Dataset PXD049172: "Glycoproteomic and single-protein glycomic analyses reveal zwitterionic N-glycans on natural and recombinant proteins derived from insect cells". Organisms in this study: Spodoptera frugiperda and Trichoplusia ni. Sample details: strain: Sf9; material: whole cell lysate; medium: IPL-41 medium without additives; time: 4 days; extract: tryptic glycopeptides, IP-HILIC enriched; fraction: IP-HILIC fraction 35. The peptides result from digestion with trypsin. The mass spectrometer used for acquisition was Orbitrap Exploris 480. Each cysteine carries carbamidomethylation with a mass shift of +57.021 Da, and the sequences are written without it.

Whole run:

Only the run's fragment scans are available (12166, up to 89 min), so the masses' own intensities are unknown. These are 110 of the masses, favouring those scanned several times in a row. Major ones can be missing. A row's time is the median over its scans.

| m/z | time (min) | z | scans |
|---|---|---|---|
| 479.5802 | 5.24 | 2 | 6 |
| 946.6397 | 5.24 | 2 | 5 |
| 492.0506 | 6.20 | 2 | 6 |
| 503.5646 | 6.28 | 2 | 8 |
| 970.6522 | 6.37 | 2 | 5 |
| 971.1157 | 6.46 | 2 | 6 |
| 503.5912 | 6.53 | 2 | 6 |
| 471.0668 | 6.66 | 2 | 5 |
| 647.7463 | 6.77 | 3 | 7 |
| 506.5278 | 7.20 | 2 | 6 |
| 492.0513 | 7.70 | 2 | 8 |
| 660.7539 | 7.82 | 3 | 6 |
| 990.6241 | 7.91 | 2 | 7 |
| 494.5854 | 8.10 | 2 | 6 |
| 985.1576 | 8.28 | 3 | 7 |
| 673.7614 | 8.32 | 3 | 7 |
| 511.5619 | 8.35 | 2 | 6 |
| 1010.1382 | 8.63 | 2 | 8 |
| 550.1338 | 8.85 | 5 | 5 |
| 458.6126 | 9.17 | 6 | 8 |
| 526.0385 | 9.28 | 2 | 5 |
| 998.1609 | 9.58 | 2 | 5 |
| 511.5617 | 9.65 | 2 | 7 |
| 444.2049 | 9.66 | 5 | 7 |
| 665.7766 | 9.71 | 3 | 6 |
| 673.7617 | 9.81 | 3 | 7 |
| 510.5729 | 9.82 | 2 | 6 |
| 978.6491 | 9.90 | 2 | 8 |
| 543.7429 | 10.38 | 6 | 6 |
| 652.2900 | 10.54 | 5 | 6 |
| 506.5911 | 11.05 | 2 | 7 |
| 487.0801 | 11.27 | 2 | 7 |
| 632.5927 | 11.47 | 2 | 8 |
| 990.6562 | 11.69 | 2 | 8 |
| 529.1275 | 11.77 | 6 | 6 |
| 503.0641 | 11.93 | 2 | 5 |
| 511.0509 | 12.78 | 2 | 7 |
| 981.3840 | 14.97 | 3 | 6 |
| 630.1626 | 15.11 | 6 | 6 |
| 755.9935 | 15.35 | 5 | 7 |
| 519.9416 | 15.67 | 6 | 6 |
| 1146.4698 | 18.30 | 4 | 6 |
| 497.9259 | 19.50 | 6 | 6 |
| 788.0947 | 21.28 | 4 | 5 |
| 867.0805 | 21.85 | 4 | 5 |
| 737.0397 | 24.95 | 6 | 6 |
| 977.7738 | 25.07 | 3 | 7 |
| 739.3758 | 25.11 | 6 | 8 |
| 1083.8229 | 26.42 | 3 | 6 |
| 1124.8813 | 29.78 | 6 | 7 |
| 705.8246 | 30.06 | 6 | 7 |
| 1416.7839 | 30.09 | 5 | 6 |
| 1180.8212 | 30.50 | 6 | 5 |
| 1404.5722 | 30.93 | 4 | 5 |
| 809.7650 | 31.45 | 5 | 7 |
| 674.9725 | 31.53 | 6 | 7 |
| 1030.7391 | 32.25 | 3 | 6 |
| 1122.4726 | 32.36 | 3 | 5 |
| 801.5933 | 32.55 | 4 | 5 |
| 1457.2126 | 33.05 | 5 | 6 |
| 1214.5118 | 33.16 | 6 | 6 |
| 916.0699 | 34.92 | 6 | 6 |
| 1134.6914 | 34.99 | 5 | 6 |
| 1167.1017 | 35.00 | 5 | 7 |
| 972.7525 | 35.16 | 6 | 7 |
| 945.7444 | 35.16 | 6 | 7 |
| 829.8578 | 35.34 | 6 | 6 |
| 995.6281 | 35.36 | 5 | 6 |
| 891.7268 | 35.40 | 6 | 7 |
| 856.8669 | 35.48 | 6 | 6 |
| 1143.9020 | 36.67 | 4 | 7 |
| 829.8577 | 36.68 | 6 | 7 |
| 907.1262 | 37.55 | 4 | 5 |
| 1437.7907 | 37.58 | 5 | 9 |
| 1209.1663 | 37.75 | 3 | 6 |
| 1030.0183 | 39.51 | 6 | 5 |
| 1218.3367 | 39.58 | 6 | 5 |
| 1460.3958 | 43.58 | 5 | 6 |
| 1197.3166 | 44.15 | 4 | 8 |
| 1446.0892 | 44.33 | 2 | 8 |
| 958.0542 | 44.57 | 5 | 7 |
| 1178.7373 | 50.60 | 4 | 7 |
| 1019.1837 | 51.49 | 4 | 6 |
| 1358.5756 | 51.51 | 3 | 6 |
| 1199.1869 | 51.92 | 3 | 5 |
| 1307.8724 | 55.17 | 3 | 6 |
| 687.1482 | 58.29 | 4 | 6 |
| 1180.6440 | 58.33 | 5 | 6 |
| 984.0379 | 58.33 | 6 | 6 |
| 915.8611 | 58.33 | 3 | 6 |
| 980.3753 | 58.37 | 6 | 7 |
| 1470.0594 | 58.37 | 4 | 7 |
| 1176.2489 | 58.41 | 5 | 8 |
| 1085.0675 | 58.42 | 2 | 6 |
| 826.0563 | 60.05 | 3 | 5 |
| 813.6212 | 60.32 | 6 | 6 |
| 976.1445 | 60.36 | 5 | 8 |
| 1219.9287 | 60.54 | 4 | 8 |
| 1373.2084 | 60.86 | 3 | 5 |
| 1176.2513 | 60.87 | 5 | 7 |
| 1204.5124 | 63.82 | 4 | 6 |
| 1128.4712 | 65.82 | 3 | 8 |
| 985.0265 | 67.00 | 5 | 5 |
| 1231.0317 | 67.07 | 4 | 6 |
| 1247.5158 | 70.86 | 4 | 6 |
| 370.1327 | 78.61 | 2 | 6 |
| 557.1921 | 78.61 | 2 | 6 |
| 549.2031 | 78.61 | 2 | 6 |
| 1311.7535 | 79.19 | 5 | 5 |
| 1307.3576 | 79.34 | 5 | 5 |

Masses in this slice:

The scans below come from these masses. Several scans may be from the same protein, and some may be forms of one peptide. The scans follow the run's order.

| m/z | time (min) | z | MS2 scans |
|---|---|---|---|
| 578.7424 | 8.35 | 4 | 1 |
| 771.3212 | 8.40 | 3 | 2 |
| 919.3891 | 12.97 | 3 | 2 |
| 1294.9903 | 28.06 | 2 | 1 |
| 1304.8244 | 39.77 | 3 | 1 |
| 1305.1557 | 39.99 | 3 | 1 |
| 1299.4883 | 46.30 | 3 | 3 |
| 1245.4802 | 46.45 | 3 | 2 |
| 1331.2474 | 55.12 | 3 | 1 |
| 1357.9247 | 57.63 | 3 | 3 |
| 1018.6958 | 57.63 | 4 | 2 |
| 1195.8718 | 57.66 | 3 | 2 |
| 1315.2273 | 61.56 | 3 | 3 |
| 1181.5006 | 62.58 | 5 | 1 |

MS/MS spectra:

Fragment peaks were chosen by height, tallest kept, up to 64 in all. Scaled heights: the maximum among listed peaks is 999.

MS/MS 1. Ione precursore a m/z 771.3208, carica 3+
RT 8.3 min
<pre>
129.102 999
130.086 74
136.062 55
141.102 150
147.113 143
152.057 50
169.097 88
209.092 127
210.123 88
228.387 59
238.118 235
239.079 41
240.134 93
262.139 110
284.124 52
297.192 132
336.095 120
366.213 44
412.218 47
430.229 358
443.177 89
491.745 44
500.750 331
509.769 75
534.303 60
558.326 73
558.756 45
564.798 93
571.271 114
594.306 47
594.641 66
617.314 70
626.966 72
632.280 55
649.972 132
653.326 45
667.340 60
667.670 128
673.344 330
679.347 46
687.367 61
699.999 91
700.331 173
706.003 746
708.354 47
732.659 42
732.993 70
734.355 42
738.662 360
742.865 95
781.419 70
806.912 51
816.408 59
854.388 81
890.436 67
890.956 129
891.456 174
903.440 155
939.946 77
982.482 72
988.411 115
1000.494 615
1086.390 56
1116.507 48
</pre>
Possible peptides:
1. S[Phospho]VS[Phospho]PAKS[Phospho]TGEKPSEEKPADK (confidence 95%)
Fragment annotation:
<pre>
129.102 999 = y_1-H2O
130.086 74 = y_1-NH3
136.062 55 = unassigned
141.102 150 = unassigned
147.113 143 = y_1
152.057 50 = unassigned
169.097 88 = b_2-H3PO4
209.092 127 = unassigned
210.123 88 = unassigned
228.387 59 = unassigned
238.118 235 = unassigned
239.079 41 = a_2
240.134 93 = unassigned
262.139 110 = y_2
284.124 52 = int(PAD)
297.192 132 = int(PAK)
336.095 120 = b_3-H3PO4
366.213 44 = unassigned
412.218 47 = y_4-H2O
430.229 358 = y_4
443.177 89 = int(PSEE)
491.745 44 = y_9-H2O++
500.750 331 = y_9++
509.769 75 = unassigned
534.303 60 = unassigned
558.326 73 = y_5
558.756 45 = unassigned
564.798 93 = y_10++
571.271 114 = int(PSEEK)
594.306 47 = unassigned
594.641 66 = unassigned
617.314 70 = unassigned
626.966 72 = y_17+++
632.280 55 = b_6-H3PO4
649.972 132 = unassigned
653.326 45 = unassigned
667.340 60 = unassigned
667.670 128 = unassigned
673.344 330 = unassigned
679.347 46 = unassigned
687.367 61 = y_6
699.999 91 = unassigned
700.331 173 = unassigned
706.003 746 = unassigned
708.354 47 = y_13++
732.659 42 = unassigned
732.993 70 = unassigned
734.355 42 = unassigned
738.662 360 = parent-H3PO4+++
742.865 95 = y_14-H3PO4++
781.419 70 = unassigned
806.912 51 = y_15-H3PO4++
816.408 59 = y_7
854.388 81 = unassigned
890.436 67 = unassigned
890.956 129 = y_17-H3PO4++
891.456 174 = y_17-H3PO4++ M+1
903.440 155 = y_8
939.946 77 = y_17++
982.482 72 = y_9-H2O
988.411 115 = unassigned
1000.494 615 = y_9
1086.390 56 = b_10-H3PO4
1116.507 48 = unassigned
</pre>

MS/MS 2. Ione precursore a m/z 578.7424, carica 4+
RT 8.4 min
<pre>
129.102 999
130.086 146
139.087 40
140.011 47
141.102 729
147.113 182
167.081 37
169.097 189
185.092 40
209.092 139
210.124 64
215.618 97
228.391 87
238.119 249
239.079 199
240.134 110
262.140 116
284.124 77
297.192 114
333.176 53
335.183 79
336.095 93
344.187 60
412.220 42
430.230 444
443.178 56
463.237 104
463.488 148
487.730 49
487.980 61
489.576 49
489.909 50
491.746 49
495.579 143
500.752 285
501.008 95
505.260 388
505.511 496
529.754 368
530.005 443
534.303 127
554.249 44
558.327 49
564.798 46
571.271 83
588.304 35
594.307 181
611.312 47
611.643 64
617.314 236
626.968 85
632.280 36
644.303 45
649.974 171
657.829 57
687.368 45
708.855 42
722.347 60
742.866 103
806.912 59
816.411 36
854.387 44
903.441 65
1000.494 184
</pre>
Same neutral mass as scan 1, at another charge and at about the same time. Shared peaks include that scan's y_5, y_6, y_7, y_8, y_9, y_9++, y_10++ and y_17+++.
Possible peptides:
1. S[Phospho]VS[Phospho]PAKS[Phospho]TGEKPSEEKPADK (confidence 75%)
2. S[Phospho]VS[Phospho]PAKST[Phospho]GEKPSEEKPADK (confidence 20%)
The site of the modification is ambiguous.
Fragment annotation (first sequence):
<pre>
129.102 999 = y_1-H2O
130.086 146 = y_1-NH3
139.087 40 = unassigned
140.011 47 = a_1
141.102 729 = unassigned
147.113 182 = y_1
167.081 37 = unassigned
169.097 189 = b_2-H3PO4
185.092 40 = unassigned
209.092 139 = unassigned
210.124 64 = unassigned
215.618 97 = y_4++
228.391 87 = unassigned
238.119 249 = unassigned
239.079 199 = a_2
240.134 110 = unassigned
262.140 116 = y_2
284.124 77 = int(PAD)
297.192 114 = int(PAK)
333.176 53 = y_3
335.183 79 = y_6-H2O++
336.095 93 = b_3-H3PO4
344.187 60 = y_6++
412.220 42 = y_4-H2O
430.230 444 = y_4
443.178 56 = int(PSEE)
463.237 104 = unassigned
463.488 148 = unassigned
487.730 49 = unassigned
487.980 61 = unassigned
489.576 49 = unassigned
489.909 50 = unassigned
491.746 49 = y_9-H2O++
495.579 143 = unassigned
500.752 285 = y_9++
501.008 95 = unassigned
505.260 388 = unassigned
505.511 496 = unassigned
529.754 368 = unassigned
530.005 443 = unassigned
534.303 127 = unassigned
554.249 44 = parent-H3PO4++++
558.327 49 = y_5
564.798 46 = y_10++
571.271 83 = int(PSEEK)
588.304 35 = unassigned
594.307 181 = unassigned
611.312 47 = unassigned
611.643 64 = unassigned
617.314 236 = unassigned
626.968 85 = y_17+++
632.280 36 = b_6-H3PO4
644.303 45 = unassigned
649.974 171 = unassigned
657.829 57 = y_12++
687.368 45 = y_6
708.855 42 = unassigned
722.347 60 = unassigned
742.866 103 = y_14-H3PO4++
806.912 59 = y_15-H3PO4++
816.411 36 = y_7
854.387 44 = unassigned
903.441 65 = y_8
1000.494 184 = y_9
</pre>

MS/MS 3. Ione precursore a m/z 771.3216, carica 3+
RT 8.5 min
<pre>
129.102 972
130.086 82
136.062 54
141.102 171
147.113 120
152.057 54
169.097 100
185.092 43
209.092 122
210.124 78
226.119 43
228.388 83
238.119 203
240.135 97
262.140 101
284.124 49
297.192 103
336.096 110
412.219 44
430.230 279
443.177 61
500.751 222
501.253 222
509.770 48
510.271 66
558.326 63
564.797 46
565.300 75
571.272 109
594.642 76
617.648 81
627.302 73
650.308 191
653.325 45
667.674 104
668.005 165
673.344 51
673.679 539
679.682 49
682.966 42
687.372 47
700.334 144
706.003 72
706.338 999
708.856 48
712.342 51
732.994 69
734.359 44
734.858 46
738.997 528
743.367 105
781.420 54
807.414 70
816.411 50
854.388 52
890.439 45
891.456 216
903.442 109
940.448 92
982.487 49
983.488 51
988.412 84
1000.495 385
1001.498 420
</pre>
Same precursor as scan 1 and at about the same time. Recurring here: that scan's y_4, y_5, y_6, y_7, y_8, y_9, y_9++ and y_10++.
Possible peptides:
1. S[Phospho]VS[Phospho]PAKS[Phospho]TGEKPSEEKPADK (confidence 70%)
2. S[Phospho]VS[Phospho]PAKST[Phospho]GEKPSEEKPADK (confidence 20%)
The site of the modification is ambiguous.
Fragment annotation (first sequence):
<pre>
129.102 972 = y_1-H2O
130.086 82 = y_1-NH3
136.062 54 = unassigned
141.102 171 = unassigned
147.113 120 = y_1
152.057 54 = unassigned
169.097 100 = b_2-H3PO4
185.092 43 = unassigned
209.092 122 = unassigned
210.124 78 = unassigned
226.119 43 = unassigned
228.388 83 = unassigned
238.119 203 = unassigned
240.135 97 = unassigned
262.140 101 = y_2
284.124 49 = unassigned
297.192 103 = unassigned
336.096 110 = b_3-H3PO4
412.219 44 = y_4-H2O
430.230 279 = y_4
443.177 61 = unassigned
500.751 222 = y_9++
501.253 222 = y_9++ M+1
509.770 48 = unassigned
510.271 66 = unassigned
558.326 63 = y_5
564.797 46 = y_10++
565.300 75 = unassigned
571.272 109 = unassigned
594.642 76 = unassigned
617.648 81 = unassigned
627.302 73 = unassigned
650.308 191 = unassigned
653.325 45 = unassigned
667.674 104 = unassigned
668.005 165 = unassigned
673.344 51 = unassigned
673.679 539 = unassigned
679.682 49 = unassigned
682.966 42 = unassigned
687.372 47 = y_6
700.334 144 = unassigned
706.003 72 = unassigned
706.338 999 = unassigned
708.856 48 = unassigned
712.342 51 = unassigned
732.994 69 = unassigned
734.359 44 = unassigned
734.858 46 = unassigned
738.997 528 = unassigned
743.367 105 = unassigned
781.420 54 = unassigned
807.414 70 = unassigned
816.411 50 = y_7
854.388 52 = unassigned
890.439 45 = unassigned
891.456 216 = unassigned
903.442 109 = y_8
940.448 92 = unassigned
982.487 49 = y_9-H2O
983.488 51 = y_9-H2O M+1
988.412 84 = unassigned
1000.495 385 = y_9
1001.498 420 = y_9 M+1
</pre>

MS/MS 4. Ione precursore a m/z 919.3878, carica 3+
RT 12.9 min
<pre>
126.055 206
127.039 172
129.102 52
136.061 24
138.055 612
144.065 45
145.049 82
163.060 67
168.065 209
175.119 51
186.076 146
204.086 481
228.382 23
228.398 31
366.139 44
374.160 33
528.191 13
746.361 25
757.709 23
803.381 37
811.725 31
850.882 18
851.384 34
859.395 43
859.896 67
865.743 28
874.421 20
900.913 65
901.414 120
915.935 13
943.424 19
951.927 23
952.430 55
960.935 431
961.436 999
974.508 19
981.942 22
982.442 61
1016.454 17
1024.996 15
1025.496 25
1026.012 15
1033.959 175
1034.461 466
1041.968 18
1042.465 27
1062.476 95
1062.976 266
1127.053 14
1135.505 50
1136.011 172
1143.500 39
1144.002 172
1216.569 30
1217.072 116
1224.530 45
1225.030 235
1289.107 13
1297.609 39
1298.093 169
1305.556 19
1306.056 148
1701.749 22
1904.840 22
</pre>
Possible peptides:
1. GCRPTN[Glycan:HexNAc2Hex3Fuc1]ASAGPLCSNR (confidence 90%)
Fragment annotation:
<pre>
126.055 206 = unassigned
127.039 172 = unassigned
129.102 52 = unassigned
136.061 24 = unassigned
138.055 612 = ox HexNAc fragment
144.065 45 = ox HexNAc fragment
145.049 82 = unassigned
163.060 67 = unassigned
168.065 209 = ox HexNAc-2H2O
175.119 51 = y_1
186.076 146 = ox HexNAc-H2O
204.086 481 = ox HexNAc
228.382 23 = unassigned
228.398 31 = unassigned
366.139 44 = ox HexHexNAc
374.160 33 = b_3
528.191 13 = ox Hex2HexNAc
746.361 25 = y_6
757.709 23 = unassigned
803.381 37 = y_7
811.725 31 = unassigned
850.882 18 = unassigned
851.384 34 = unassigned
859.395 43 = Y0++
859.896 67 = Y0++ M+1
865.743 28 = unassigned
874.421 20 = y_8
900.913 65 = unassigned
901.414 120 = unassigned
915.935 13 = unassigned
943.424 19 = unassigned
951.927 23 = unassigned
952.430 55 = unassigned
960.935 431 = Y1++
961.436 999 = unassigned
974.508 19 = unassigned
981.942 22 = unassigned
982.442 61 = unassigned
1016.454 17 = unassigned
1024.996 15 = unassigned
1025.496 25 = unassigned
1026.012 15 = unassigned
1033.959 175 = Y1+Fuc++
1034.461 466 = unassigned
1041.968 18 = unassigned
1042.465 27 = unassigned
1062.476 95 = Y2++
1062.976 266 = unassigned
1127.053 14 = unassigned
1135.505 50 = Y2+Fuc++
1136.011 172 = unassigned
1143.500 39 = Y3++
1144.002 172 = unassigned
1216.569 30 = unassigned
1217.072 116 = unassigned
1224.530 45 = Y4++
1225.030 235 = unassigned
1289.107 13 = unassigned
1297.609 39 = unassigned
1298.093 169 = unassigned
1305.556 19 = Y5++
1306.056 148 = unassigned
1701.749 22 = unassigned
1904.840 22 = unassigned
</pre>

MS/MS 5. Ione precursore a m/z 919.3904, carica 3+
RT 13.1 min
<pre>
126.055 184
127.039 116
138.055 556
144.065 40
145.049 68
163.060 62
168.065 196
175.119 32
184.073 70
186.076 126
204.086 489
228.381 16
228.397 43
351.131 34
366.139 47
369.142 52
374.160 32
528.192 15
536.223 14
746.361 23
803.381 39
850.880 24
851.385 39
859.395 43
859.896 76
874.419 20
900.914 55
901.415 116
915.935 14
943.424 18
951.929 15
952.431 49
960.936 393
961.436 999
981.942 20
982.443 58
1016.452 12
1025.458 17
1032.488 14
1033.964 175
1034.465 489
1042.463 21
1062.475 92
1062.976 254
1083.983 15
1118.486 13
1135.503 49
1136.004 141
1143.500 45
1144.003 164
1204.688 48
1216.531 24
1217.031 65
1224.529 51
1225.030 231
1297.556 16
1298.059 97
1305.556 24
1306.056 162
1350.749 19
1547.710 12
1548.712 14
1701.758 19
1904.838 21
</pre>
Possible peptides:
1. GCRPTN[Glycan:HexNAc2Hex3Fuc1]ASAGPLCSNR (confidence 90%)
Fragment annotation:
<pre>
126.055 184 = unassigned
127.039 116 = unassigned
138.055 556 = ox HexNAc fragment
144.065 40 = ox HexNAc fragment
145.049 68 = unassigned
163.060 62 = unassigned
168.065 196 = ox HexNAc-2H2O
175.119 32 = y_1
184.073 70 = unassigned
186.076 126 = ox HexNAc-H2O
204.086 489 = ox HexNAc
228.381 16 = unassigned
228.397 43 = unassigned
351.131 34 = unassigned
366.139 47 = ox HexHexNAc
369.142 52 = unassigned
374.160 32 = b_3
528.192 15 = ox Hex2HexNAc
536.223 14 = y_4
746.361 23 = y_6
803.381 39 = y_7
850.880 24 = unassigned
851.385 39 = unassigned
859.395 43 = Y0++
859.896 76 = Y0++ M+1
874.419 20 = y_8
900.914 55 = unassigned
901.415 116 = unassigned
915.935 14 = unassigned
943.424 18 = unassigned
951.929 15 = unassigned
952.431 49 = unassigned
960.936 393 = Y1++
961.436 999 = unassigned
981.942 20 = unassigned
982.443 58 = unassigned
1016.452 12 = unassigned
1025.458 17 = unassigned
1032.488 14 = y_10
1033.964 175 = Y1+Fuc++
1034.465 489 = unassigned
1042.463 21 = unassigned
1062.475 92 = Y2++
1062.976 254 = unassigned
1083.983 15 = unassigned
1118.486 13 = unassigned
1135.503 49 = Y2+Fuc++
1136.004 141 = unassigned
1143.500 45 = Y3++
1144.003 164 = unassigned
1204.688 48 = unassigned
1216.531 24 = unassigned
1217.031 65 = unassigned
1224.529 51 = Y4++
1225.030 231 = unassigned
1297.556 16 = unassigned
1298.059 97 = unassigned
1305.556 24 = Y5++
1306.056 162 = unassigned
1350.749 19 = unassigned
1547.710 12 = unassigned
1548.712 14 = unassigned
1701.758 19 = unassigned
1904.838 21 = unassigned
</pre>

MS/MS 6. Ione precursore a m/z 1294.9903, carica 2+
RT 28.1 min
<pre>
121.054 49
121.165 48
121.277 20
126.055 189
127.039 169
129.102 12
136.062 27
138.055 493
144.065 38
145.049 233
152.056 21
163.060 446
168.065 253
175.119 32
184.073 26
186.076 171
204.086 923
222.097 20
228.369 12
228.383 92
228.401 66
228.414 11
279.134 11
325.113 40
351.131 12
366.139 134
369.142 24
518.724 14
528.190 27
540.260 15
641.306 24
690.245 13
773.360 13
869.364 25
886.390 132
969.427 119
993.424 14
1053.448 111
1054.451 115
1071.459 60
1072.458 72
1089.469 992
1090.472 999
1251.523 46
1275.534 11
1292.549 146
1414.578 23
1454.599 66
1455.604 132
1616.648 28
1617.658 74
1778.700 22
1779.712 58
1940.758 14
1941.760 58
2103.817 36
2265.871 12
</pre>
Possible peptides:
1. N[Glycan:HexNAc2Hex8]MTSMFR (confidence 90%)
Fragment annotation:
<pre>
121.054 49 = unassigned
121.165 48 = unassigned
121.277 20 = unassigned
126.055 189 = unassigned
127.039 169 = unassigned
129.102 12 = unassigned
136.062 27 = unassigned
138.055 493 = ox HexNAc fragment
144.065 38 = ox HexNAc fragment
145.049 233 = unassigned
152.056 21 = unassigned
163.060 446 = unassigned
168.065 253 = ox HexNAc-2H2O
175.119 32 = y_1
184.073 26 = unassigned
186.076 171 = ox HexNAc-H2O
204.086 923 = ox HexNAc
222.097 20 = unassigned
228.369 12 = unassigned
228.383 92 = unassigned
228.401 66 = unassigned
228.414 11 = unassigned
279.134 11 = unassigned
325.113 40 = unassigned
351.131 12 = unassigned
366.139 134 = ox HexHexNAc
369.142 24 = unassigned
518.724 14 = unassigned
528.190 27 = ox Hex2HexNAc
540.260 15 = y_4
641.306 24 = y_5
690.245 13 = unassigned
773.360 13 = unassigned
869.364 25 = unassigned
886.390 132 = Y0
969.427 119 = unassigned
993.424 14 = unassigned
1053.448 111 = unassigned
1054.451 115 = unassigned
1071.459 60 = unassigned
1072.458 72 = unassigned
1089.469 992 = Y1
1090.472 999 = Y1 M+1
1251.523 46 = unassigned
1275.534 11 = unassigned
1292.549 146 = Y2
1414.578 23 = unassigned
1454.599 66 = Y3
1455.604 132 = unassigned
1616.648 28 = Y4
1617.658 74 = unassigned
1778.700 22 = Y5
1779.712 58 = unassigned
1940.758 14 = unassigned
1941.760 58 = unassigned
2103.817 36 = unassigned
2265.871 12 = unassigned
</pre>

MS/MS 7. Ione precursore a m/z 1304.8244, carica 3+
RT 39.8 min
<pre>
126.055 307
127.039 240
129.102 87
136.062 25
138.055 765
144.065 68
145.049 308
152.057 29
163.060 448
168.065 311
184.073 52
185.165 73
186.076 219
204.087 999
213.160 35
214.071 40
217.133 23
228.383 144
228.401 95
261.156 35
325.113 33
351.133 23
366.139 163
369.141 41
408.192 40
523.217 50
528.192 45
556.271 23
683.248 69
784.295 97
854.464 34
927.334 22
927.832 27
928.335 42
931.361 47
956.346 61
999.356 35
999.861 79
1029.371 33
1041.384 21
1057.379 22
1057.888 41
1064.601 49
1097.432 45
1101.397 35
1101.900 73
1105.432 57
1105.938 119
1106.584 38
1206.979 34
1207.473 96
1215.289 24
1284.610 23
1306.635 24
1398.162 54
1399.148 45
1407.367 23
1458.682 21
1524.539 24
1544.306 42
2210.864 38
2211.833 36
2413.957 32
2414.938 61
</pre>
Possible peptides:
1. VISGPFCECDN[Glycan:HexNAc2Hex8]FTCDM[Oxidation]NK (confidence 90%)
Fragment annotation:
<pre>
126.055 307 = unassigned
127.039 240 = unassigned
129.102 87 = y_1-H2O
136.062 25 = unassigned
138.055 765 = ox HexNAc fragment
144.065 68 = ox HexNAc fragment
145.049 308 = unassigned
152.057 29 = unassigned
163.060 448 = unassigned
168.065 311 = ox HexNAc-2H2O
184.073 52 = unassigned
185.165 73 = a_2
186.076 219 = ox HexNAc-H2O
204.087 999 = ox HexNAc
213.160 35 = b_2
214.071 40 = unassigned
217.133 23 = unassigned
228.383 144 = unassigned
228.401 95 = unassigned
261.156 35 = y_2
325.113 33 = unassigned
351.133 23 = unassigned
366.139 163 = ox HexHexNAc
369.141 41 = unassigned
408.192 40 = y_3
523.217 50 = y_4
528.192 45 = ox Hex2HexNAc
556.271 23 = unassigned
683.248 69 = y_5
784.295 97 = y_6
854.464 34 = unassigned
927.334 22 = y_14++
927.832 27 = y_14++ M+1
928.335 42 = y_14++ M+2
931.361 47 = y_7
956.346 61 = unassigned
999.356 35 = y_16++
999.861 79 = y_16++ M+1
1029.371 33 = unassigned
1041.384 21 = unassigned
1057.379 22 = unassigned
1057.888 41 = unassigned
1064.601 49 = unassigned
1097.432 45 = unassigned
1101.397 35 = unassigned
1101.900 73 = unassigned
1105.432 57 = Y0++
1105.938 119 = Y0++ M+1
1106.584 38 = unassigned
1206.979 34 = Y1++
1207.473 96 = Y1++ M+1
1215.289 24 = unassigned
1284.610 23 = unassigned
1306.635 24 = unassigned
1398.162 54 = unassigned
1399.148 45 = unassigned
1407.367 23 = unassigned
1458.682 21 = unassigned
1524.539 24 = unassigned
1544.306 42 = unassigned
2210.864 38 = unassigned
2211.833 36 = unassigned
2413.957 32 = unassigned
2414.938 61 = unassigned
</pre>

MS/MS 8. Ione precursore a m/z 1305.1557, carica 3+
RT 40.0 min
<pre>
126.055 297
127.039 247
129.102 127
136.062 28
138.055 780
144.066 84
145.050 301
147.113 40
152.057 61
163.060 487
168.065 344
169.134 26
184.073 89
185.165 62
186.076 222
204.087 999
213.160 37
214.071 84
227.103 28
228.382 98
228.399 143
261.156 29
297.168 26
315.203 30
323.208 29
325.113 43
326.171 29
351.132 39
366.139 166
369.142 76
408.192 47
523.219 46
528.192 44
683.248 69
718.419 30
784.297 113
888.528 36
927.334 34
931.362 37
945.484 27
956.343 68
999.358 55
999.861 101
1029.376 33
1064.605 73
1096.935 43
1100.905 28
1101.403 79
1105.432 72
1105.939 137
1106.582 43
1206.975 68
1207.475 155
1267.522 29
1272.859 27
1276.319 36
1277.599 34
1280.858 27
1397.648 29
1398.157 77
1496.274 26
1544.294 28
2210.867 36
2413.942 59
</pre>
Possible peptides:
1. VISGPFCECDN[Glycan:HexNAc2Hex8]FTCDM[Oxidation]NK at M+1 (confidence 90%)
Fragment annotation:
<pre>
126.055 297 = unassigned
127.039 247 = unassigned
129.102 127 = y_1-H2O
136.062 28 = unassigned
138.055 780 = ox HexNAc fragment
144.066 84 = ox HexNAc fragment
145.050 301 = unassigned
147.113 40 = y_1
152.057 61 = unassigned
163.060 487 = unassigned
168.065 344 = ox HexNAc-2H2O
169.134 26 = unassigned
184.073 89 = unassigned
185.165 62 = a_2
186.076 222 = ox HexNAc-H2O
204.087 999 = ox HexNAc
213.160 37 = b_2
214.071 84 = unassigned
227.103 28 = unassigned
228.382 98 = unassigned
228.399 143 = unassigned
261.156 29 = y_2
297.168 26 = unassigned
315.203 30 = unassigned
323.208 29 = unassigned
325.113 43 = unassigned
326.171 29 = unassigned
351.132 39 = unassigned
366.139 166 = ox HexHexNAc
369.142 76 = unassigned
408.192 47 = y_3
523.219 46 = y_4
528.192 44 = ox Hex2HexNAc
683.248 69 = y_5
718.419 30 = unassigned
784.297 113 = y_6
888.528 36 = unassigned
927.334 34 = y_14++
931.362 37 = y_7
945.484 27 = unassigned
956.343 68 = unassigned
999.358 55 = y_16++
999.861 101 = y_16++ M+1
1029.376 33 = unassigned
1064.605 73 = unassigned
1096.935 43 = unassigned
1100.905 28 = unassigned
1101.403 79 = unassigned
1105.432 72 = Y0++
1105.939 137 = Y0++ M+1
1106.582 43 = unassigned
1206.975 68 = Y1++
1207.475 155 = Y1++ M+1
1267.522 29 = unassigned
1272.859 27 = unassigned
1276.319 36 = unassigned
1277.599 34 = unassigned
1280.858 27 = unassigned
1397.648 29 = unassigned
1398.157 77 = unassigned
1496.274 26 = unassigned
1544.294 28 = unassigned
2210.867 36 = unassigned
2413.942 59 = unassigned
</pre>

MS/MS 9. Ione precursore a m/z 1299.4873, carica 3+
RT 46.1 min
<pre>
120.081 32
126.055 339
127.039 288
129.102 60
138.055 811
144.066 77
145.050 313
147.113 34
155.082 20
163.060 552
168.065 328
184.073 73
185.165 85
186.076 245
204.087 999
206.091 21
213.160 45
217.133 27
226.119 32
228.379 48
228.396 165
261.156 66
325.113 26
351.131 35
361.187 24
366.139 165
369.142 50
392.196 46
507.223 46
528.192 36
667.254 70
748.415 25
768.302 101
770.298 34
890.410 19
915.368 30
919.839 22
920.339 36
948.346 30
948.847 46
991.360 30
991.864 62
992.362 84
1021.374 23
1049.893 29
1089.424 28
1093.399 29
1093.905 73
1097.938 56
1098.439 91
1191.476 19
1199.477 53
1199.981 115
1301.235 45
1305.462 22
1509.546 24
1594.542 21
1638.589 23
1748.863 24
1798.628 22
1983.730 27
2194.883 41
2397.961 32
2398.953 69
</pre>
Possible peptides: no reliable match

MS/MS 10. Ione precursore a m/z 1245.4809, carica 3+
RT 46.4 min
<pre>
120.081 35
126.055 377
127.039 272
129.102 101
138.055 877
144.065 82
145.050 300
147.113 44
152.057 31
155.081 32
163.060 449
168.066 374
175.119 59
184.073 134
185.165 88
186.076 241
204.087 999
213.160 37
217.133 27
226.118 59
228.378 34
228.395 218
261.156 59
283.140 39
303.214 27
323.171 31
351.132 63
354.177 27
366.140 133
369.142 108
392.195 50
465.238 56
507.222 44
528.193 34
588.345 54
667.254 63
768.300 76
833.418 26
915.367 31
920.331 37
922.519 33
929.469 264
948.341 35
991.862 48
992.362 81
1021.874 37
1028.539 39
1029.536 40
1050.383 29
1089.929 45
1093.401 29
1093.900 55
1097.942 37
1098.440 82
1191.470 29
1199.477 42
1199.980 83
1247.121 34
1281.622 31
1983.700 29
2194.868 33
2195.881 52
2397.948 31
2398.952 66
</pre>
Possible peptides: none found

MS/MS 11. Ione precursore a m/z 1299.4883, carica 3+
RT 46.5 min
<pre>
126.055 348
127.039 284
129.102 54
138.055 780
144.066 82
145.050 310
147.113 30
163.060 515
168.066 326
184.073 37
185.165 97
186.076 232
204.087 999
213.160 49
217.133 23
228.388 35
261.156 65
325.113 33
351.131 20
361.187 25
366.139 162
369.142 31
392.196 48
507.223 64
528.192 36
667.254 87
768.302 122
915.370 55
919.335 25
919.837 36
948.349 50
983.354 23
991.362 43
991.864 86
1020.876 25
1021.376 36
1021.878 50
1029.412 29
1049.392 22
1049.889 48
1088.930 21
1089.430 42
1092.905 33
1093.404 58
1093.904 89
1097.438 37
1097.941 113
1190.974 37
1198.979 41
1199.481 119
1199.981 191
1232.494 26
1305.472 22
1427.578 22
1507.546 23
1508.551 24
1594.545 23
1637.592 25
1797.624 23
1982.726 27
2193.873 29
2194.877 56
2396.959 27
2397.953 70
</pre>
Possible peptides:
1. VISGPFCECDN[Glycan:HexNAc2Hex8]FTCDMNK (confidence 90%)
Fragment annotation:
<pre>
126.055 348 = unassigned
127.039 284 = unassigned
129.102 54 = y_1-H2O
138.055 780 = ox HexNAc fragment
144.066 82 = ox HexNAc fragment
145.050 310 = unassigned
147.113 30 = y_1
163.060 515 = unassigned
168.066 326 = ox HexNAc-2H2O
184.073 37 = unassigned
185.165 97 = a_2
186.076 232 = ox HexNAc-H2O
204.087 999 = ox HexNAc
213.160 49 = b_2
217.133 23 = unassigned
228.388 35 = unassigned
261.156 65 = y_2
325.113 33 = unassigned
351.131 20 = unassigned
361.187 25 = unassigned
366.139 162 = ox HexHexNAc
369.142 31 = unassigned
392.196 48 = y_3
507.223 64 = y_4
528.192 36 = ox Hex2HexNAc
667.254 87 = y_5
768.302 122 = y_6
915.370 55 = y_7
919.335 25 = y_14++
919.837 36 = y_14++ M+1
948.349 50 = unassigned
983.354 23 = unassigned
991.362 43 = y_16++
991.864 86 = y_16++ M+1
1020.876 25 = unassigned
1021.376 36 = unassigned
1021.878 50 = unassigned
1029.412 29 = y_8
1049.392 22 = unassigned
1049.889 48 = unassigned
1088.930 21 = unassigned
1089.430 42 = unassigned
1092.905 33 = unassigned
1093.404 58 = unassigned
1093.904 89 = unassigned
1097.438 37 = Y0++
1097.941 113 = unassigned
1190.974 37 = unassigned
1198.979 41 = Y1++
1199.481 119 = unassigned
1199.981 191 = unassigned
1232.494 26 = unassigned
1305.472 22 = unassigned
1427.578 22 = unassigned
1507.546 23 = unassigned
1508.551 24 = unassigned
1594.545 23 = unassigned
1637.592 25 = unassigned
1797.624 23 = unassigned
1982.726 27 = unassigned
2193.873 29 = Y0
2194.877 56 = Y0 M+1
2396.959 27 = Y1
2397.953 70 = Y1 M+1
</pre>

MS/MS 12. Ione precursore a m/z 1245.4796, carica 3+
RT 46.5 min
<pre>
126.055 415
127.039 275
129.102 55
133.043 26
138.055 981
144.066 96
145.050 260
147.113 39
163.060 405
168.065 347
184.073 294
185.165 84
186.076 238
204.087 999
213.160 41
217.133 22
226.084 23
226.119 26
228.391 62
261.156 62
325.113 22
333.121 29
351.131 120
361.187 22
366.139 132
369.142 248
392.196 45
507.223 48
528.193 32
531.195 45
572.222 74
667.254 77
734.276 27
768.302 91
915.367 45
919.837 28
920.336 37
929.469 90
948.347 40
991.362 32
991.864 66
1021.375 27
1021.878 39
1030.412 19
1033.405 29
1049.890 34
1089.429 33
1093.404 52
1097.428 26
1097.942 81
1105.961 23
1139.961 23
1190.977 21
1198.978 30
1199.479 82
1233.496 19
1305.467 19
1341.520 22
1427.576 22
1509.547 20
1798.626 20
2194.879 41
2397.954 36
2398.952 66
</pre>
Possible peptides: no confident match

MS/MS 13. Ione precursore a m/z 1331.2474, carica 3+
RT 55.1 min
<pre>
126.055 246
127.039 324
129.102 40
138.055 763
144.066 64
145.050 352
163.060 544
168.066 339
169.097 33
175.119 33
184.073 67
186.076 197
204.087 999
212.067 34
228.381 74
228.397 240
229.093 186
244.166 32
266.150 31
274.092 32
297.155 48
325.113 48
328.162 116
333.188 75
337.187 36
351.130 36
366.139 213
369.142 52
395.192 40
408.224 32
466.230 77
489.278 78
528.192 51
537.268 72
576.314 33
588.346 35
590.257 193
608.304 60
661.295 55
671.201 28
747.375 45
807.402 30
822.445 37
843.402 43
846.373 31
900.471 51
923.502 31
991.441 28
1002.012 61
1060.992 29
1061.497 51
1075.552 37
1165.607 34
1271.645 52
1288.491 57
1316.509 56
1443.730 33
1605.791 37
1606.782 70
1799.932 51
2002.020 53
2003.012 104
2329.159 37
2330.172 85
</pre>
Possible peptides: none found

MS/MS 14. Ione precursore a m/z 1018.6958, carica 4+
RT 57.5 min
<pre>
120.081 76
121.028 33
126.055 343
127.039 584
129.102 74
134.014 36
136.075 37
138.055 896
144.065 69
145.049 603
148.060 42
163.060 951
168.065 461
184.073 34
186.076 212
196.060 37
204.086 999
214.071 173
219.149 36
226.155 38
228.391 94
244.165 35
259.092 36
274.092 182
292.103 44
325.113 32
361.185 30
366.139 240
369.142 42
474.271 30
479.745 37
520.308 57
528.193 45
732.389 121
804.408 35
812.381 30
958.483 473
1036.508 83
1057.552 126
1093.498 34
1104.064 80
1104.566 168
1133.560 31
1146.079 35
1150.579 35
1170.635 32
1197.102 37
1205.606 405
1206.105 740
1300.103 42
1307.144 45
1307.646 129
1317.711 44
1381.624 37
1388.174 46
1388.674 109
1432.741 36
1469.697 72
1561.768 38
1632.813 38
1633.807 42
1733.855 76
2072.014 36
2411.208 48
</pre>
Possible peptides:
1. FVNITAEDFIVPEPDGTSKK carrying about 1865 Da of N-glycan of unsettled composition (confidence 90%)
Fragment annotation:
<pre>
120.081 76 = immonium F
121.028 33 = unassigned
126.055 343 = unassigned
127.039 584 = unassigned
129.102 74 = y_1-H2O
134.014 36 = unassigned
136.075 37 = unassigned
138.055 896 = ox HexNAc fragment
144.065 69 = ox HexNAc fragment
145.049 603 = unassigned
148.060 42 = unassigned
163.060 951 = unassigned
168.065 461 = ox HexNAc-2H2O
184.073 34 = unassigned
186.076 212 = ox HexNAc-H2O
196.060 37 = unassigned
204.086 999 = ox HexNAc
214.071 173 = unassigned
219.149 36 = a_2
226.155 38 = unassigned
228.391 94 = unassigned
244.165 35 = unassigned
259.092 36 = unassigned
274.092 182 = unassigned
292.103 44 = unassigned
325.113 32 = unassigned
361.185 30 = b_3
366.139 240 = ox HexHexNAc
369.142 42 = unassigned
474.271 30 = b_4
479.745 37 = y_9++
520.308 57 = y_5
528.193 45 = ox Hex2HexNAc
732.389 121 = y_7
804.408 35 = unassigned
812.381 30 = unassigned
958.483 473 = y_9
1036.508 83 = unassigned
1057.552 126 = y_10
1093.498 34 = unassigned
1104.064 80 = Y0++
1104.566 168 = Y0++ M+1
1133.560 31 = b_10-NH3
1146.079 35 = unassigned
1150.579 35 = b_10
1170.635 32 = y_11
1197.102 37 = unassigned
1205.606 405 = Y1++
1206.105 740 = Y1++ M+1
1300.103 42 = unassigned
1307.144 45 = Y2++
1307.646 129 = Y2++ M+1
1317.711 44 = y_12
1381.624 37 = unassigned
1388.174 46 = Y3++
1388.674 109 = Y3++ M+1
1432.741 36 = y_13
1469.697 72 = unassigned
1561.768 38 = y_14
1632.813 38 = y_15
1633.807 42 = y_15 M+1
1733.855 76 = y_16
2072.014 36 = unassigned
2411.208 48 = unassigned
</pre>

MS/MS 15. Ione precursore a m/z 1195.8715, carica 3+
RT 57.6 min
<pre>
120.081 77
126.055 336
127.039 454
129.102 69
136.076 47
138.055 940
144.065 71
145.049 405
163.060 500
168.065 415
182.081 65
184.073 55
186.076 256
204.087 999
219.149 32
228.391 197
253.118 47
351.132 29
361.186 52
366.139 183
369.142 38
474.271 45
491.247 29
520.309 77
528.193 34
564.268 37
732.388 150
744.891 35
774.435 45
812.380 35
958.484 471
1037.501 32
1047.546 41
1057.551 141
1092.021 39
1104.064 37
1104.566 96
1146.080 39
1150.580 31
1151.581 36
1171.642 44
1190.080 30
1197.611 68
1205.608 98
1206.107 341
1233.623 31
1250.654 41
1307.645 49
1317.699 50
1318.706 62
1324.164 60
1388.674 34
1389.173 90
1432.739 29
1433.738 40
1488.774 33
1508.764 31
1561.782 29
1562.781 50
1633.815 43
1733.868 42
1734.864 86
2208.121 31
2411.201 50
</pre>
Possible peptides:
1. FVN[Glycan:HexNAc2Hex6]ITAEDFIVPEPDGTSKK (confidence 90%)
Fragment annotation:
<pre>
120.081 77 = immonium F
126.055 336 = unassigned
127.039 454 = unassigned
129.102 69 = y_1-H2O
136.076 47 = unassigned
138.055 940 = ox HexNAc fragment
144.065 71 = ox HexNAc fragment
145.049 405 = unassigned
163.060 500 = unassigned
168.065 415 = ox HexNAc-2H2O
182.081 65 = unassigned
184.073 55 = unassigned
186.076 256 = ox HexNAc-H2O
204.087 999 = ox HexNAc
219.149 32 = a_2
228.391 197 = unassigned
253.118 47 = unassigned
351.132 29 = unassigned
361.186 52 = b_3
366.139 183 = ox HexHexNAc
369.142 38 = unassigned
474.271 45 = b_4
491.247 29 = unassigned
520.309 77 = y_5
528.193 34 = ox Hex2HexNAc
564.268 37 = unassigned
732.388 150 = y_7
744.891 35 = unassigned
774.435 45 = unassigned
812.380 35 = unassigned
958.484 471 = y_9
1037.501 32 = b_9
1047.546 41 = unassigned
1057.551 141 = y_10
1092.021 39 = unassigned
1104.064 37 = Y0++
1104.566 96 = Y0++ M+1
1146.080 39 = unassigned
1150.580 31 = b_10
1151.581 36 = b_10 M+1
1171.642 44 = unassigned
1190.080 30 = unassigned
1197.611 68 = unassigned
1205.608 98 = Y1++
1206.107 341 = unassigned
1233.623 31 = unassigned
1250.654 41 = unassigned
1307.645 49 = unassigned
1317.699 50 = y_12
1318.706 62 = y_12 M+1
1324.164 60 = unassigned
1388.674 34 = unassigned
1389.173 90 = unassigned
1432.739 29 = y_13
1433.738 40 = y_13 M+1
1488.774 33 = unassigned
1508.764 31 = unassigned
1561.782 29 = y_14
1562.781 50 = y_14 M+1
1633.815 43 = unassigned
1733.868 42 = y_16
1734.864 86 = y_16 M+1
2208.121 31 = unassigned
2411.201 50 = unassigned
</pre>

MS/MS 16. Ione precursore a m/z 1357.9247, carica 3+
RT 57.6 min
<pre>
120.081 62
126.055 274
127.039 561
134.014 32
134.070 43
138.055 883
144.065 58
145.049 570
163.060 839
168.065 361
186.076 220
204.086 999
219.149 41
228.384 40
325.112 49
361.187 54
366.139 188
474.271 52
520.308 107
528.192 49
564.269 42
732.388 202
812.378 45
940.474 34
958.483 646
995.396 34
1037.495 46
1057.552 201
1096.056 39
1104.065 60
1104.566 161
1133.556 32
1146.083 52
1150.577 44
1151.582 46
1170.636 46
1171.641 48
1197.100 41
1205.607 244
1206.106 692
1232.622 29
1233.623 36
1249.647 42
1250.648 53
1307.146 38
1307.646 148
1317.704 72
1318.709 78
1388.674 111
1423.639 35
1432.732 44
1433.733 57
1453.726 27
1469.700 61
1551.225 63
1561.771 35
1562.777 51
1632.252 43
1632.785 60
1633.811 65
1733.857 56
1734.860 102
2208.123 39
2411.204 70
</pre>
Possible peptides:
1. FVN[Glycan:HexNAc2Hex9]ITAEDFIVPEPDGTSKK (confidence 90%)
Fragment annotation:
<pre>
120.081 62 = immonium F
126.055 274 = unassigned
127.039 561 = unassigned
134.014 32 = unassigned
134.070 43 = unassigned
138.055 883 = ox HexNAc fragment
144.065 58 = ox HexNAc fragment
145.049 570 = unassigned
163.060 839 = unassigned
168.065 361 = ox HexNAc-2H2O
186.076 220 = ox HexNAc-H2O
204.086 999 = ox HexNAc
219.149 41 = a_2
228.384 40 = unassigned
325.112 49 = unassigned
361.187 54 = b_3
366.139 188 = ox HexHexNAc
474.271 52 = b_4
520.308 107 = y_5
528.192 49 = ox Hex2HexNAc
564.269 42 = unassigned
732.388 202 = y_7
812.378 45 = unassigned
940.474 34 = y_9-H2O
958.483 646 = y_9
995.396 34 = unassigned
1037.495 46 = b_9
1057.552 201 = y_10
1096.056 39 = unassigned
1104.065 60 = Y0++
1104.566 161 = unassigned
1133.556 32 = b_10-NH3
1146.083 52 = unassigned
1150.577 44 = b_10
1151.582 46 = b_10 M+1
1170.636 46 = y_11
1171.641 48 = y_11 M+1
1197.100 41 = unassigned
1205.607 244 = Y1++
1206.106 692 = unassigned
1232.622 29 = b_11-NH3
1233.623 36 = b_11-NH3 M+1
1249.647 42 = b_11
1250.648 53 = b_11 M+1
1307.146 38 = Y2++
1307.646 148 = unassigned
1317.704 72 = y_12
1318.709 78 = y_12 M+1
1388.674 111 = unassigned
1423.639 35 = unassigned
1432.732 44 = y_13
1433.733 57 = y_13 M+1
1453.726 27 = unassigned
1469.700 61 = unassigned
1551.225 63 = unassigned
1561.771 35 = y_14
1562.777 51 = y_14 M+1
1632.252 43 = unassigned
1632.785 60 = unassigned
1633.811 65 = unassigned
1733.857 56 = y_16
1734.860 102 = y_16 M+1
2208.123 39 = unassigned
2411.204 70 = unassigned
</pre>

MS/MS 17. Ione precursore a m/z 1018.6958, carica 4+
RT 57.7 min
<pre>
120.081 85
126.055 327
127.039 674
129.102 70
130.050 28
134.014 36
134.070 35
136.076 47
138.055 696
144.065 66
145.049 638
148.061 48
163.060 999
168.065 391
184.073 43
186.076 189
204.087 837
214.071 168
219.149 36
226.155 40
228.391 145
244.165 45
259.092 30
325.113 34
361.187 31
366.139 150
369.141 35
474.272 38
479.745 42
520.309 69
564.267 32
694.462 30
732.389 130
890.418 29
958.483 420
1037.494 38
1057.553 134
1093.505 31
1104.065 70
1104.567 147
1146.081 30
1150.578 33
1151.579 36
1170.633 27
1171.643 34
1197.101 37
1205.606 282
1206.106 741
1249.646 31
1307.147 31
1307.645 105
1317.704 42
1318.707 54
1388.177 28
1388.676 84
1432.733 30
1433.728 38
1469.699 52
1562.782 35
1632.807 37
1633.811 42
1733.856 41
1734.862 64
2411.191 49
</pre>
Possible peptides:
1. FVN[Glycan:HexNAc2Hex9]ITAEDFIVPEPDGTSKK (confidence 90%)
Fragment annotation:
<pre>
120.081 85 = immonium F
126.055 327 = unassigned
127.039 674 = unassigned
129.102 70 = y_1-H2O
130.050 28 = unassigned
134.014 36 = unassigned
134.070 35 = unassigned
136.076 47 = unassigned
138.055 696 = ox HexNAc fragment
144.065 66 = ox HexNAc fragment
145.049 638 = unassigned
148.061 48 = unassigned
163.060 999 = unassigned
168.065 391 = ox HexNAc-2H2O
184.073 43 = unassigned
186.076 189 = ox HexNAc-H2O
204.087 837 = ox HexNAc
214.071 168 = unassigned
219.149 36 = a_2
226.155 40 = unassigned
228.391 145 = unassigned
244.165 45 = unassigned
259.092 30 = unassigned
325.113 34 = unassigned
361.187 31 = b_3
366.139 150 = ox HexHexNAc
369.141 35 = unassigned
474.272 38 = b_4
479.745 42 = y_9++
520.309 69 = y_5
564.267 32 = unassigned
694.462 30 = unassigned
732.389 130 = y_7
890.418 29 = b_8
958.483 420 = y_9
1037.494 38 = b_9
1057.553 134 = y_10
1093.505 31 = unassigned
1104.065 70 = Y0++
1104.567 147 = Y0++ M+1
1146.081 30 = unassigned
1150.578 33 = b_10
1151.579 36 = b_10 M+1
1170.633 27 = y_11
1171.643 34 = y_11 M+1
1197.101 37 = unassigned
1205.606 282 = Y1++
1206.106 741 = Y1++ M+1
1249.646 31 = b_11
1307.147 31 = Y2++
1307.645 105 = unassigned
1317.704 42 = y_12
1318.707 54 = y_12 M+1
1388.177 28 = Y3++
1388.676 84 = Y3++ M+1
1432.733 30 = y_13
1433.728 38 = y_13 M+1
1469.699 52 = unassigned
1562.782 35 = unassigned
1632.807 37 = y_15
1633.811 42 = y_15 M+1
1733.856 41 = y_16
1734.862 64 = y_16 M+1
2411.191 49 = unassigned
</pre>

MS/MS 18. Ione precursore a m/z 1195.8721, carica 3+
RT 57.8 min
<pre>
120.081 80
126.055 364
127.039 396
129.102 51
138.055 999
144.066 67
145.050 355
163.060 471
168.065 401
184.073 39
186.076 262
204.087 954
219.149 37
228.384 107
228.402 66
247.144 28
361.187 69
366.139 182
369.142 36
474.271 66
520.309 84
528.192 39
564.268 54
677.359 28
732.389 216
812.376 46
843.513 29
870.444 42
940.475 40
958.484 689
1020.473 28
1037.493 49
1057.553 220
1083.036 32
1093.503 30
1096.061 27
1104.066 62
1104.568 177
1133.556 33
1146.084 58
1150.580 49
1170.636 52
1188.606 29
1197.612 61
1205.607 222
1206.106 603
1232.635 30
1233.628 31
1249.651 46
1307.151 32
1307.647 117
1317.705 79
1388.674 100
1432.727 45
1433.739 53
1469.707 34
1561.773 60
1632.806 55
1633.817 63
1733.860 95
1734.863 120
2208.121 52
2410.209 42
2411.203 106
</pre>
Possible peptides:
1. FVN[Glycan:HexNAc2Hex6]ITAEDFIVPEPDGTSKK (confidence 90%)
Fragment annotation:
<pre>
120.081 80 = immonium F
126.055 364 = unassigned
127.039 396 = unassigned
129.102 51 = y_1-H2O
138.055 999 = ox HexNAc fragment
144.066 67 = ox HexNAc fragment
145.050 355 = unassigned
163.060 471 = unassigned
168.065 401 = ox HexNAc-2H2O
184.073 39 = unassigned
186.076 262 = ox HexNAc-H2O
204.087 954 = ox HexNAc
219.149 37 = a_2
228.384 107 = unassigned
228.402 66 = unassigned
247.144 28 = b_2
361.187 69 = b_3
366.139 182 = ox HexHexNAc
369.142 36 = unassigned
474.271 66 = b_4
520.309 84 = y_5
528.192 39 = ox Hex2HexNAc
564.268 54 = unassigned
677.359 28 = unassigned
732.389 216 = y_7
812.376 46 = unassigned
843.513 29 = unassigned
870.444 42 = unassigned
940.475 40 = y_9-H2O
958.484 689 = y_9
1020.473 28 = b_9-NH3
1037.493 49 = b_9
1057.553 220 = y_10
1083.036 32 = unassigned
1093.503 30 = unassigned
1096.061 27 = unassigned
1104.066 62 = Y0++
1104.568 177 = unassigned
1133.556 33 = b_10-NH3
1146.084 58 = unassigned
1150.580 49 = b_10
1170.636 52 = y_11
1188.606 29 = unassigned
1197.612 61 = unassigned
1205.607 222 = Y1++
1206.106 603 = Y1++ M+1
1232.635 30 = unassigned
1233.628 31 = unassigned
1249.651 46 = b_11
1307.151 32 = Y2++
1307.647 117 = unassigned
1317.705 79 = y_12
1388.674 100 = unassigned
1432.727 45 = y_13
1433.739 53 = y_13 M+1
1469.707 34 = unassigned
1561.773 60 = y_14
1632.806 55 = y_15
1633.817 63 = y_15 M+1
1733.860 95 = y_16
1734.863 120 = y_16 M+1
2208.121 52 = unassigned
2410.209 42 = Y1
2411.203 106 = Y1 M+1
</pre>

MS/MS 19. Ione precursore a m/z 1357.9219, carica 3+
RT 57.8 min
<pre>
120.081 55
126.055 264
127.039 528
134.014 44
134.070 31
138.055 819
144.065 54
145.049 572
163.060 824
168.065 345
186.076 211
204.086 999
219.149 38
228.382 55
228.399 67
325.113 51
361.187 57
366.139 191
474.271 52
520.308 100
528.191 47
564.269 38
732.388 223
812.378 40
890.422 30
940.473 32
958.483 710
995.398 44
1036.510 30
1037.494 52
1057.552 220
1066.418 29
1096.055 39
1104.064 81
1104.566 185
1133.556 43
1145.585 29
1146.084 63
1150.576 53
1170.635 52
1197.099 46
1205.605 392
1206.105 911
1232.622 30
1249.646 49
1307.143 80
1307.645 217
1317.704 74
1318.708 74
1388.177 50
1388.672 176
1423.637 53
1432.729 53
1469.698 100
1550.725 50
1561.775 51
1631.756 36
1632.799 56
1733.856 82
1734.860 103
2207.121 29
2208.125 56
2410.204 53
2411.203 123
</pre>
Possible peptides:
1. FVN[Glycan:HexNAc2Hex9]ITAEDFIVPEPDGTSKK (confidence 90%)
Fragment annotation:
<pre>
120.081 55 = immonium F
126.055 264 = unassigned
127.039 528 = unassigned
134.014 44 = unassigned
134.070 31 = unassigned
138.055 819 = ox HexNAc fragment
144.065 54 = ox HexNAc fragment
145.049 572 = unassigned
163.060 824 = unassigned
168.065 345 = ox HexNAc-2H2O
186.076 211 = ox HexNAc-H2O
204.086 999 = ox HexNAc
219.149 38 = a_2
228.382 55 = unassigned
228.399 67 = unassigned
325.113 51 = unassigned
361.187 57 = b_3
366.139 191 = ox HexHexNAc
474.271 52 = b_4
520.308 100 = y_5
528.191 47 = ox Hex2HexNAc
564.269 38 = unassigned
732.388 223 = y_7
812.378 40 = unassigned
890.422 30 = b_8
940.473 32 = y_9-H2O
958.483 710 = y_9
995.398 44 = unassigned
1036.510 30 = unassigned
1037.494 52 = b_9
1057.552 220 = y_10
1066.418 29 = unassigned
1096.055 39 = unassigned
1104.064 81 = Y0++
1104.566 185 = Y0++ M+1
1133.556 43 = b_10-NH3
1145.585 29 = unassigned
1146.084 63 = unassigned
1150.576 53 = b_10
1170.635 52 = y_11
1197.099 46 = unassigned
1205.605 392 = Y1++
1206.105 911 = Y1++ M+1
1232.622 30 = b_11-NH3
1249.646 49 = b_11
1307.143 80 = Y2++
1307.645 217 = Y2++ M+1
1317.704 74 = y_12
1318.708 74 = y_12 M+1
1388.177 50 = Y3++
1388.672 176 = unassigned
1423.637 53 = unassigned
1432.729 53 = y_13
1469.698 100 = unassigned
1550.725 50 = unassigned
1561.775 51 = y_14
1631.756 36 = unassigned
1632.799 56 = y_15
1733.856 82 = y_16
1734.860 103 = y_16 M+1
2207.121 29 = Y0
2208.125 56 = Y0 M+1
2410.204 53 = Y1
2411.203 123 = Y1 M+1
</pre>

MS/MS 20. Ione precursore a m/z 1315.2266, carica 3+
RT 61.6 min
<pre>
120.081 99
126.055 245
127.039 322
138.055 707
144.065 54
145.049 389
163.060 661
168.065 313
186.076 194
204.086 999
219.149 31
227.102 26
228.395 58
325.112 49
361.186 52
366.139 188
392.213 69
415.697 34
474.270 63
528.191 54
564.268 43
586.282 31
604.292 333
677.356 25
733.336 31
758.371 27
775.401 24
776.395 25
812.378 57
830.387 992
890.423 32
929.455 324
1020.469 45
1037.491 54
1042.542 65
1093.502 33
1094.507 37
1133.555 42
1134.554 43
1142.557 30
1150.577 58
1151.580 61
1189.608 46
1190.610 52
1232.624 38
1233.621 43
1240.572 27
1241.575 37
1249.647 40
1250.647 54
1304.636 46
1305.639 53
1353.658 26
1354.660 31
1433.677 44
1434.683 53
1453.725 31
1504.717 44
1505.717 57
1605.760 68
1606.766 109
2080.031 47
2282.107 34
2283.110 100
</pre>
Possible peptides: no confident match

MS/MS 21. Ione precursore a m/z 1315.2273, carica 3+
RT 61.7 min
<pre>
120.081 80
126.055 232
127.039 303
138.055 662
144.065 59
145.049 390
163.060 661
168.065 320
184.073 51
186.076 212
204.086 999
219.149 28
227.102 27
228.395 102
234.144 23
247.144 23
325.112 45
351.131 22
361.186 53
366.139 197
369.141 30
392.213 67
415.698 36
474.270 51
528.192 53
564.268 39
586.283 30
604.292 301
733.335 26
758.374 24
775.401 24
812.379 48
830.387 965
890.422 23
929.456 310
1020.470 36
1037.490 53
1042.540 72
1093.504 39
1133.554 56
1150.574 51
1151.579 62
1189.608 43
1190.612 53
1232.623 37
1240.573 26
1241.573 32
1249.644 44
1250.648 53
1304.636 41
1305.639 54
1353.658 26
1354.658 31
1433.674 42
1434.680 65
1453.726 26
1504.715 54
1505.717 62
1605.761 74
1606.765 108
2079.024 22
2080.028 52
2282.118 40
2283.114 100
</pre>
Possible peptides:
1. FVN[Glycan:HexNAc2Hex9]ITAEDFIVPEPDGTSK (confidence 90%)
Fragment annotation:
<pre>
120.081 80 = immonium F
126.055 232 = unassigned
127.039 303 = unassigned
138.055 662 = ox HexNAc fragment
144.065 59 = ox HexNAc fragment
145.049 390 = unassigned
163.060 661 = unassigned
168.065 320 = ox HexNAc-2H2O
184.073 51 = unassigned
186.076 212 = ox HexNAc-H2O
204.086 999 = ox HexNAc
219.149 28 = a_2
227.102 27 = int(PE)
228.395 102 = unassigned
234.144 23 = y_2
247.144 23 = b_2
325.112 45 = unassigned
351.131 22 = unassigned
361.186 53 = b_3
366.139 197 = ox HexHexNAc
369.141 30 = unassigned
392.213 67 = y_4
415.698 36 = y_8++
474.270 51 = b_4
528.192 53 = ox Hex2HexNAc
564.268 39 = unassigned
586.283 30 = y_6-H2O
604.292 301 = y_6
733.335 26 = y_7
758.374 24 = b_7-NH3
775.401 24 = b_7
812.379 48 = y_8-H2O
830.387 965 = y_8
890.422 23 = b_8
929.456 310 = y_9
1020.470 36 = b_9-NH3
1037.490 53 = b_9
1042.540 72 = y_10
1093.504 39 = unassigned
1133.554 56 = b_10-NH3
1150.574 51 = b_10
1151.579 62 = b_10 M+1
1189.608 43 = y_11
1190.612 53 = y_11 M+1
1232.623 37 = b_11-NH3
1240.573 26 = unassigned
1241.573 32 = unassigned
1249.644 44 = b_11
1250.648 53 = b_11 M+1
1304.636 41 = y_12
1305.639 54 = y_12 M+1
1353.658 26 = unassigned
1354.658 31 = unassigned
1433.674 42 = y_13
1434.680 65 = y_13 M+1
1453.726 26 = unassigned
1504.715 54 = y_14
1505.717 62 = y_14 M+1
1605.761 74 = y_15
1606.765 108 = y_15 M+1
2079.024 22 = Y0
2080.028 52 = Y0 M+1
2282.118 40 = Y1
2283.114 100 = Y1 M+1
</pre>

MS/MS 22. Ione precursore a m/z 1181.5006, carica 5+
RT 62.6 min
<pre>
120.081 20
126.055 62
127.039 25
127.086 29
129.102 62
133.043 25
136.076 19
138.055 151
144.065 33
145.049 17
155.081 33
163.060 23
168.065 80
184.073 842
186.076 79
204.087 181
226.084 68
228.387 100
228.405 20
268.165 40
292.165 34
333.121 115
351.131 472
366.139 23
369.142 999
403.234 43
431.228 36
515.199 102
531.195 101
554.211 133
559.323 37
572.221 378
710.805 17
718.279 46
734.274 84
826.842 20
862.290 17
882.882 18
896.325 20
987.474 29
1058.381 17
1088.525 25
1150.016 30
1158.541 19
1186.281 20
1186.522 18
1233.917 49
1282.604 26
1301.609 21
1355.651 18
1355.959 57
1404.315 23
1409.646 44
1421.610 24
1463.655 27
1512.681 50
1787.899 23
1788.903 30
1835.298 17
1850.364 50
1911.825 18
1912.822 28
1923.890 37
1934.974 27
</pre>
Possible peptides: unidentified

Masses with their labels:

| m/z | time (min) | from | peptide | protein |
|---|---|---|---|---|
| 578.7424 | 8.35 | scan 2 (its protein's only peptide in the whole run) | S[Phospho]VS[Phospho]PAKS[Phospho]TGEKPSEEKPADK (site uncertain) | Serine/arginine repetitive matrix protein 1 (A0A9R0EZM4) (rests on one peptide) |
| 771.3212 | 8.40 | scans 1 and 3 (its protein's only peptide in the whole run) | S[Phospho]VS[Phospho]PAKS[Phospho]TGEKPSEEKPADK | Serine/arginine repetitive matrix protein 1 (A0A9R0EZM4) (rests on one peptide) |
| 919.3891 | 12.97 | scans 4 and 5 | GCRPTN[Glycan:HexNAc2Hex3Fuc1]ASAGPLCSNR | Integrin beta (A0A2H1WGL4) |
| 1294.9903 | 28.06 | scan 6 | N[Glycan:HexNAc2Hex8]MTSMFR | Integrin beta (A0A2H1WGL4) |
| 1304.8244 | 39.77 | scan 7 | VISGPFCECDN[Glycan:HexNAc2Hex8]FTCDM[Oxidation]NK | Integrin beta (A0A2H1WGL4) |
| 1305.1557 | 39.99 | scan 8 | VISGPFCECDN[Glycan:HexNAc2Hex8]FTCDM[Oxidation]NK at M+1 | Integrin beta (A0A2H1WGL4) |
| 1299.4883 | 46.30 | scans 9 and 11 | VISGPFCECDN[Glycan:HexNAc2Hex8]FTCDMNK | Integrin beta (A0A2H1WGL4) |
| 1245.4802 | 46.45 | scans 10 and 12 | unknown | - |
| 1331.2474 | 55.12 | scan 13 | unknown | - |
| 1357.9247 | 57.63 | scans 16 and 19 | FVN[Glycan:HexNAc2Hex9]ITAEDFIVPEPDGTSKK | DE-cadherin isoform X1 (A0A9R0F0N8) |
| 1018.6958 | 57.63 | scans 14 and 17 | FVNITAEDFIVPEPDGTSKK, glycosylated (about 1865 Da of glycan, composition uncertain) | DE-cadherin isoform X1 (A0A9R0F0N8) |
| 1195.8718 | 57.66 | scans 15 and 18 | FVN[Glycan:HexNAc2Hex6]ITAEDFIVPEPDGTSKK | DE-cadherin isoform X1 (A0A9R0F0N8) |
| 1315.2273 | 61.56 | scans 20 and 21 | FVN[Glycan:HexNAc2Hex9]ITAEDFIVPEPDGTSK | DE-cadherin isoform X1 (A0A9R0F0N8) |
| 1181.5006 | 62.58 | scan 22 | unknown | - |

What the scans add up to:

- Scans 4, 5, 6, 7, 8 and 11: 3 peptides of Integrin beta (SFRICE_000565, A0A2H1WGL4). These scans cover residues 207-213, 548-563 and 582-599 of its 838 residues.
- Scans 14, 15, 16, 17, 18, 19 and 21: 2 peptides of DE-cadherin isoform X1 (LOC118278161, A0A9R0F0N8). These scans cover residues 960-979 of its 1507 residues.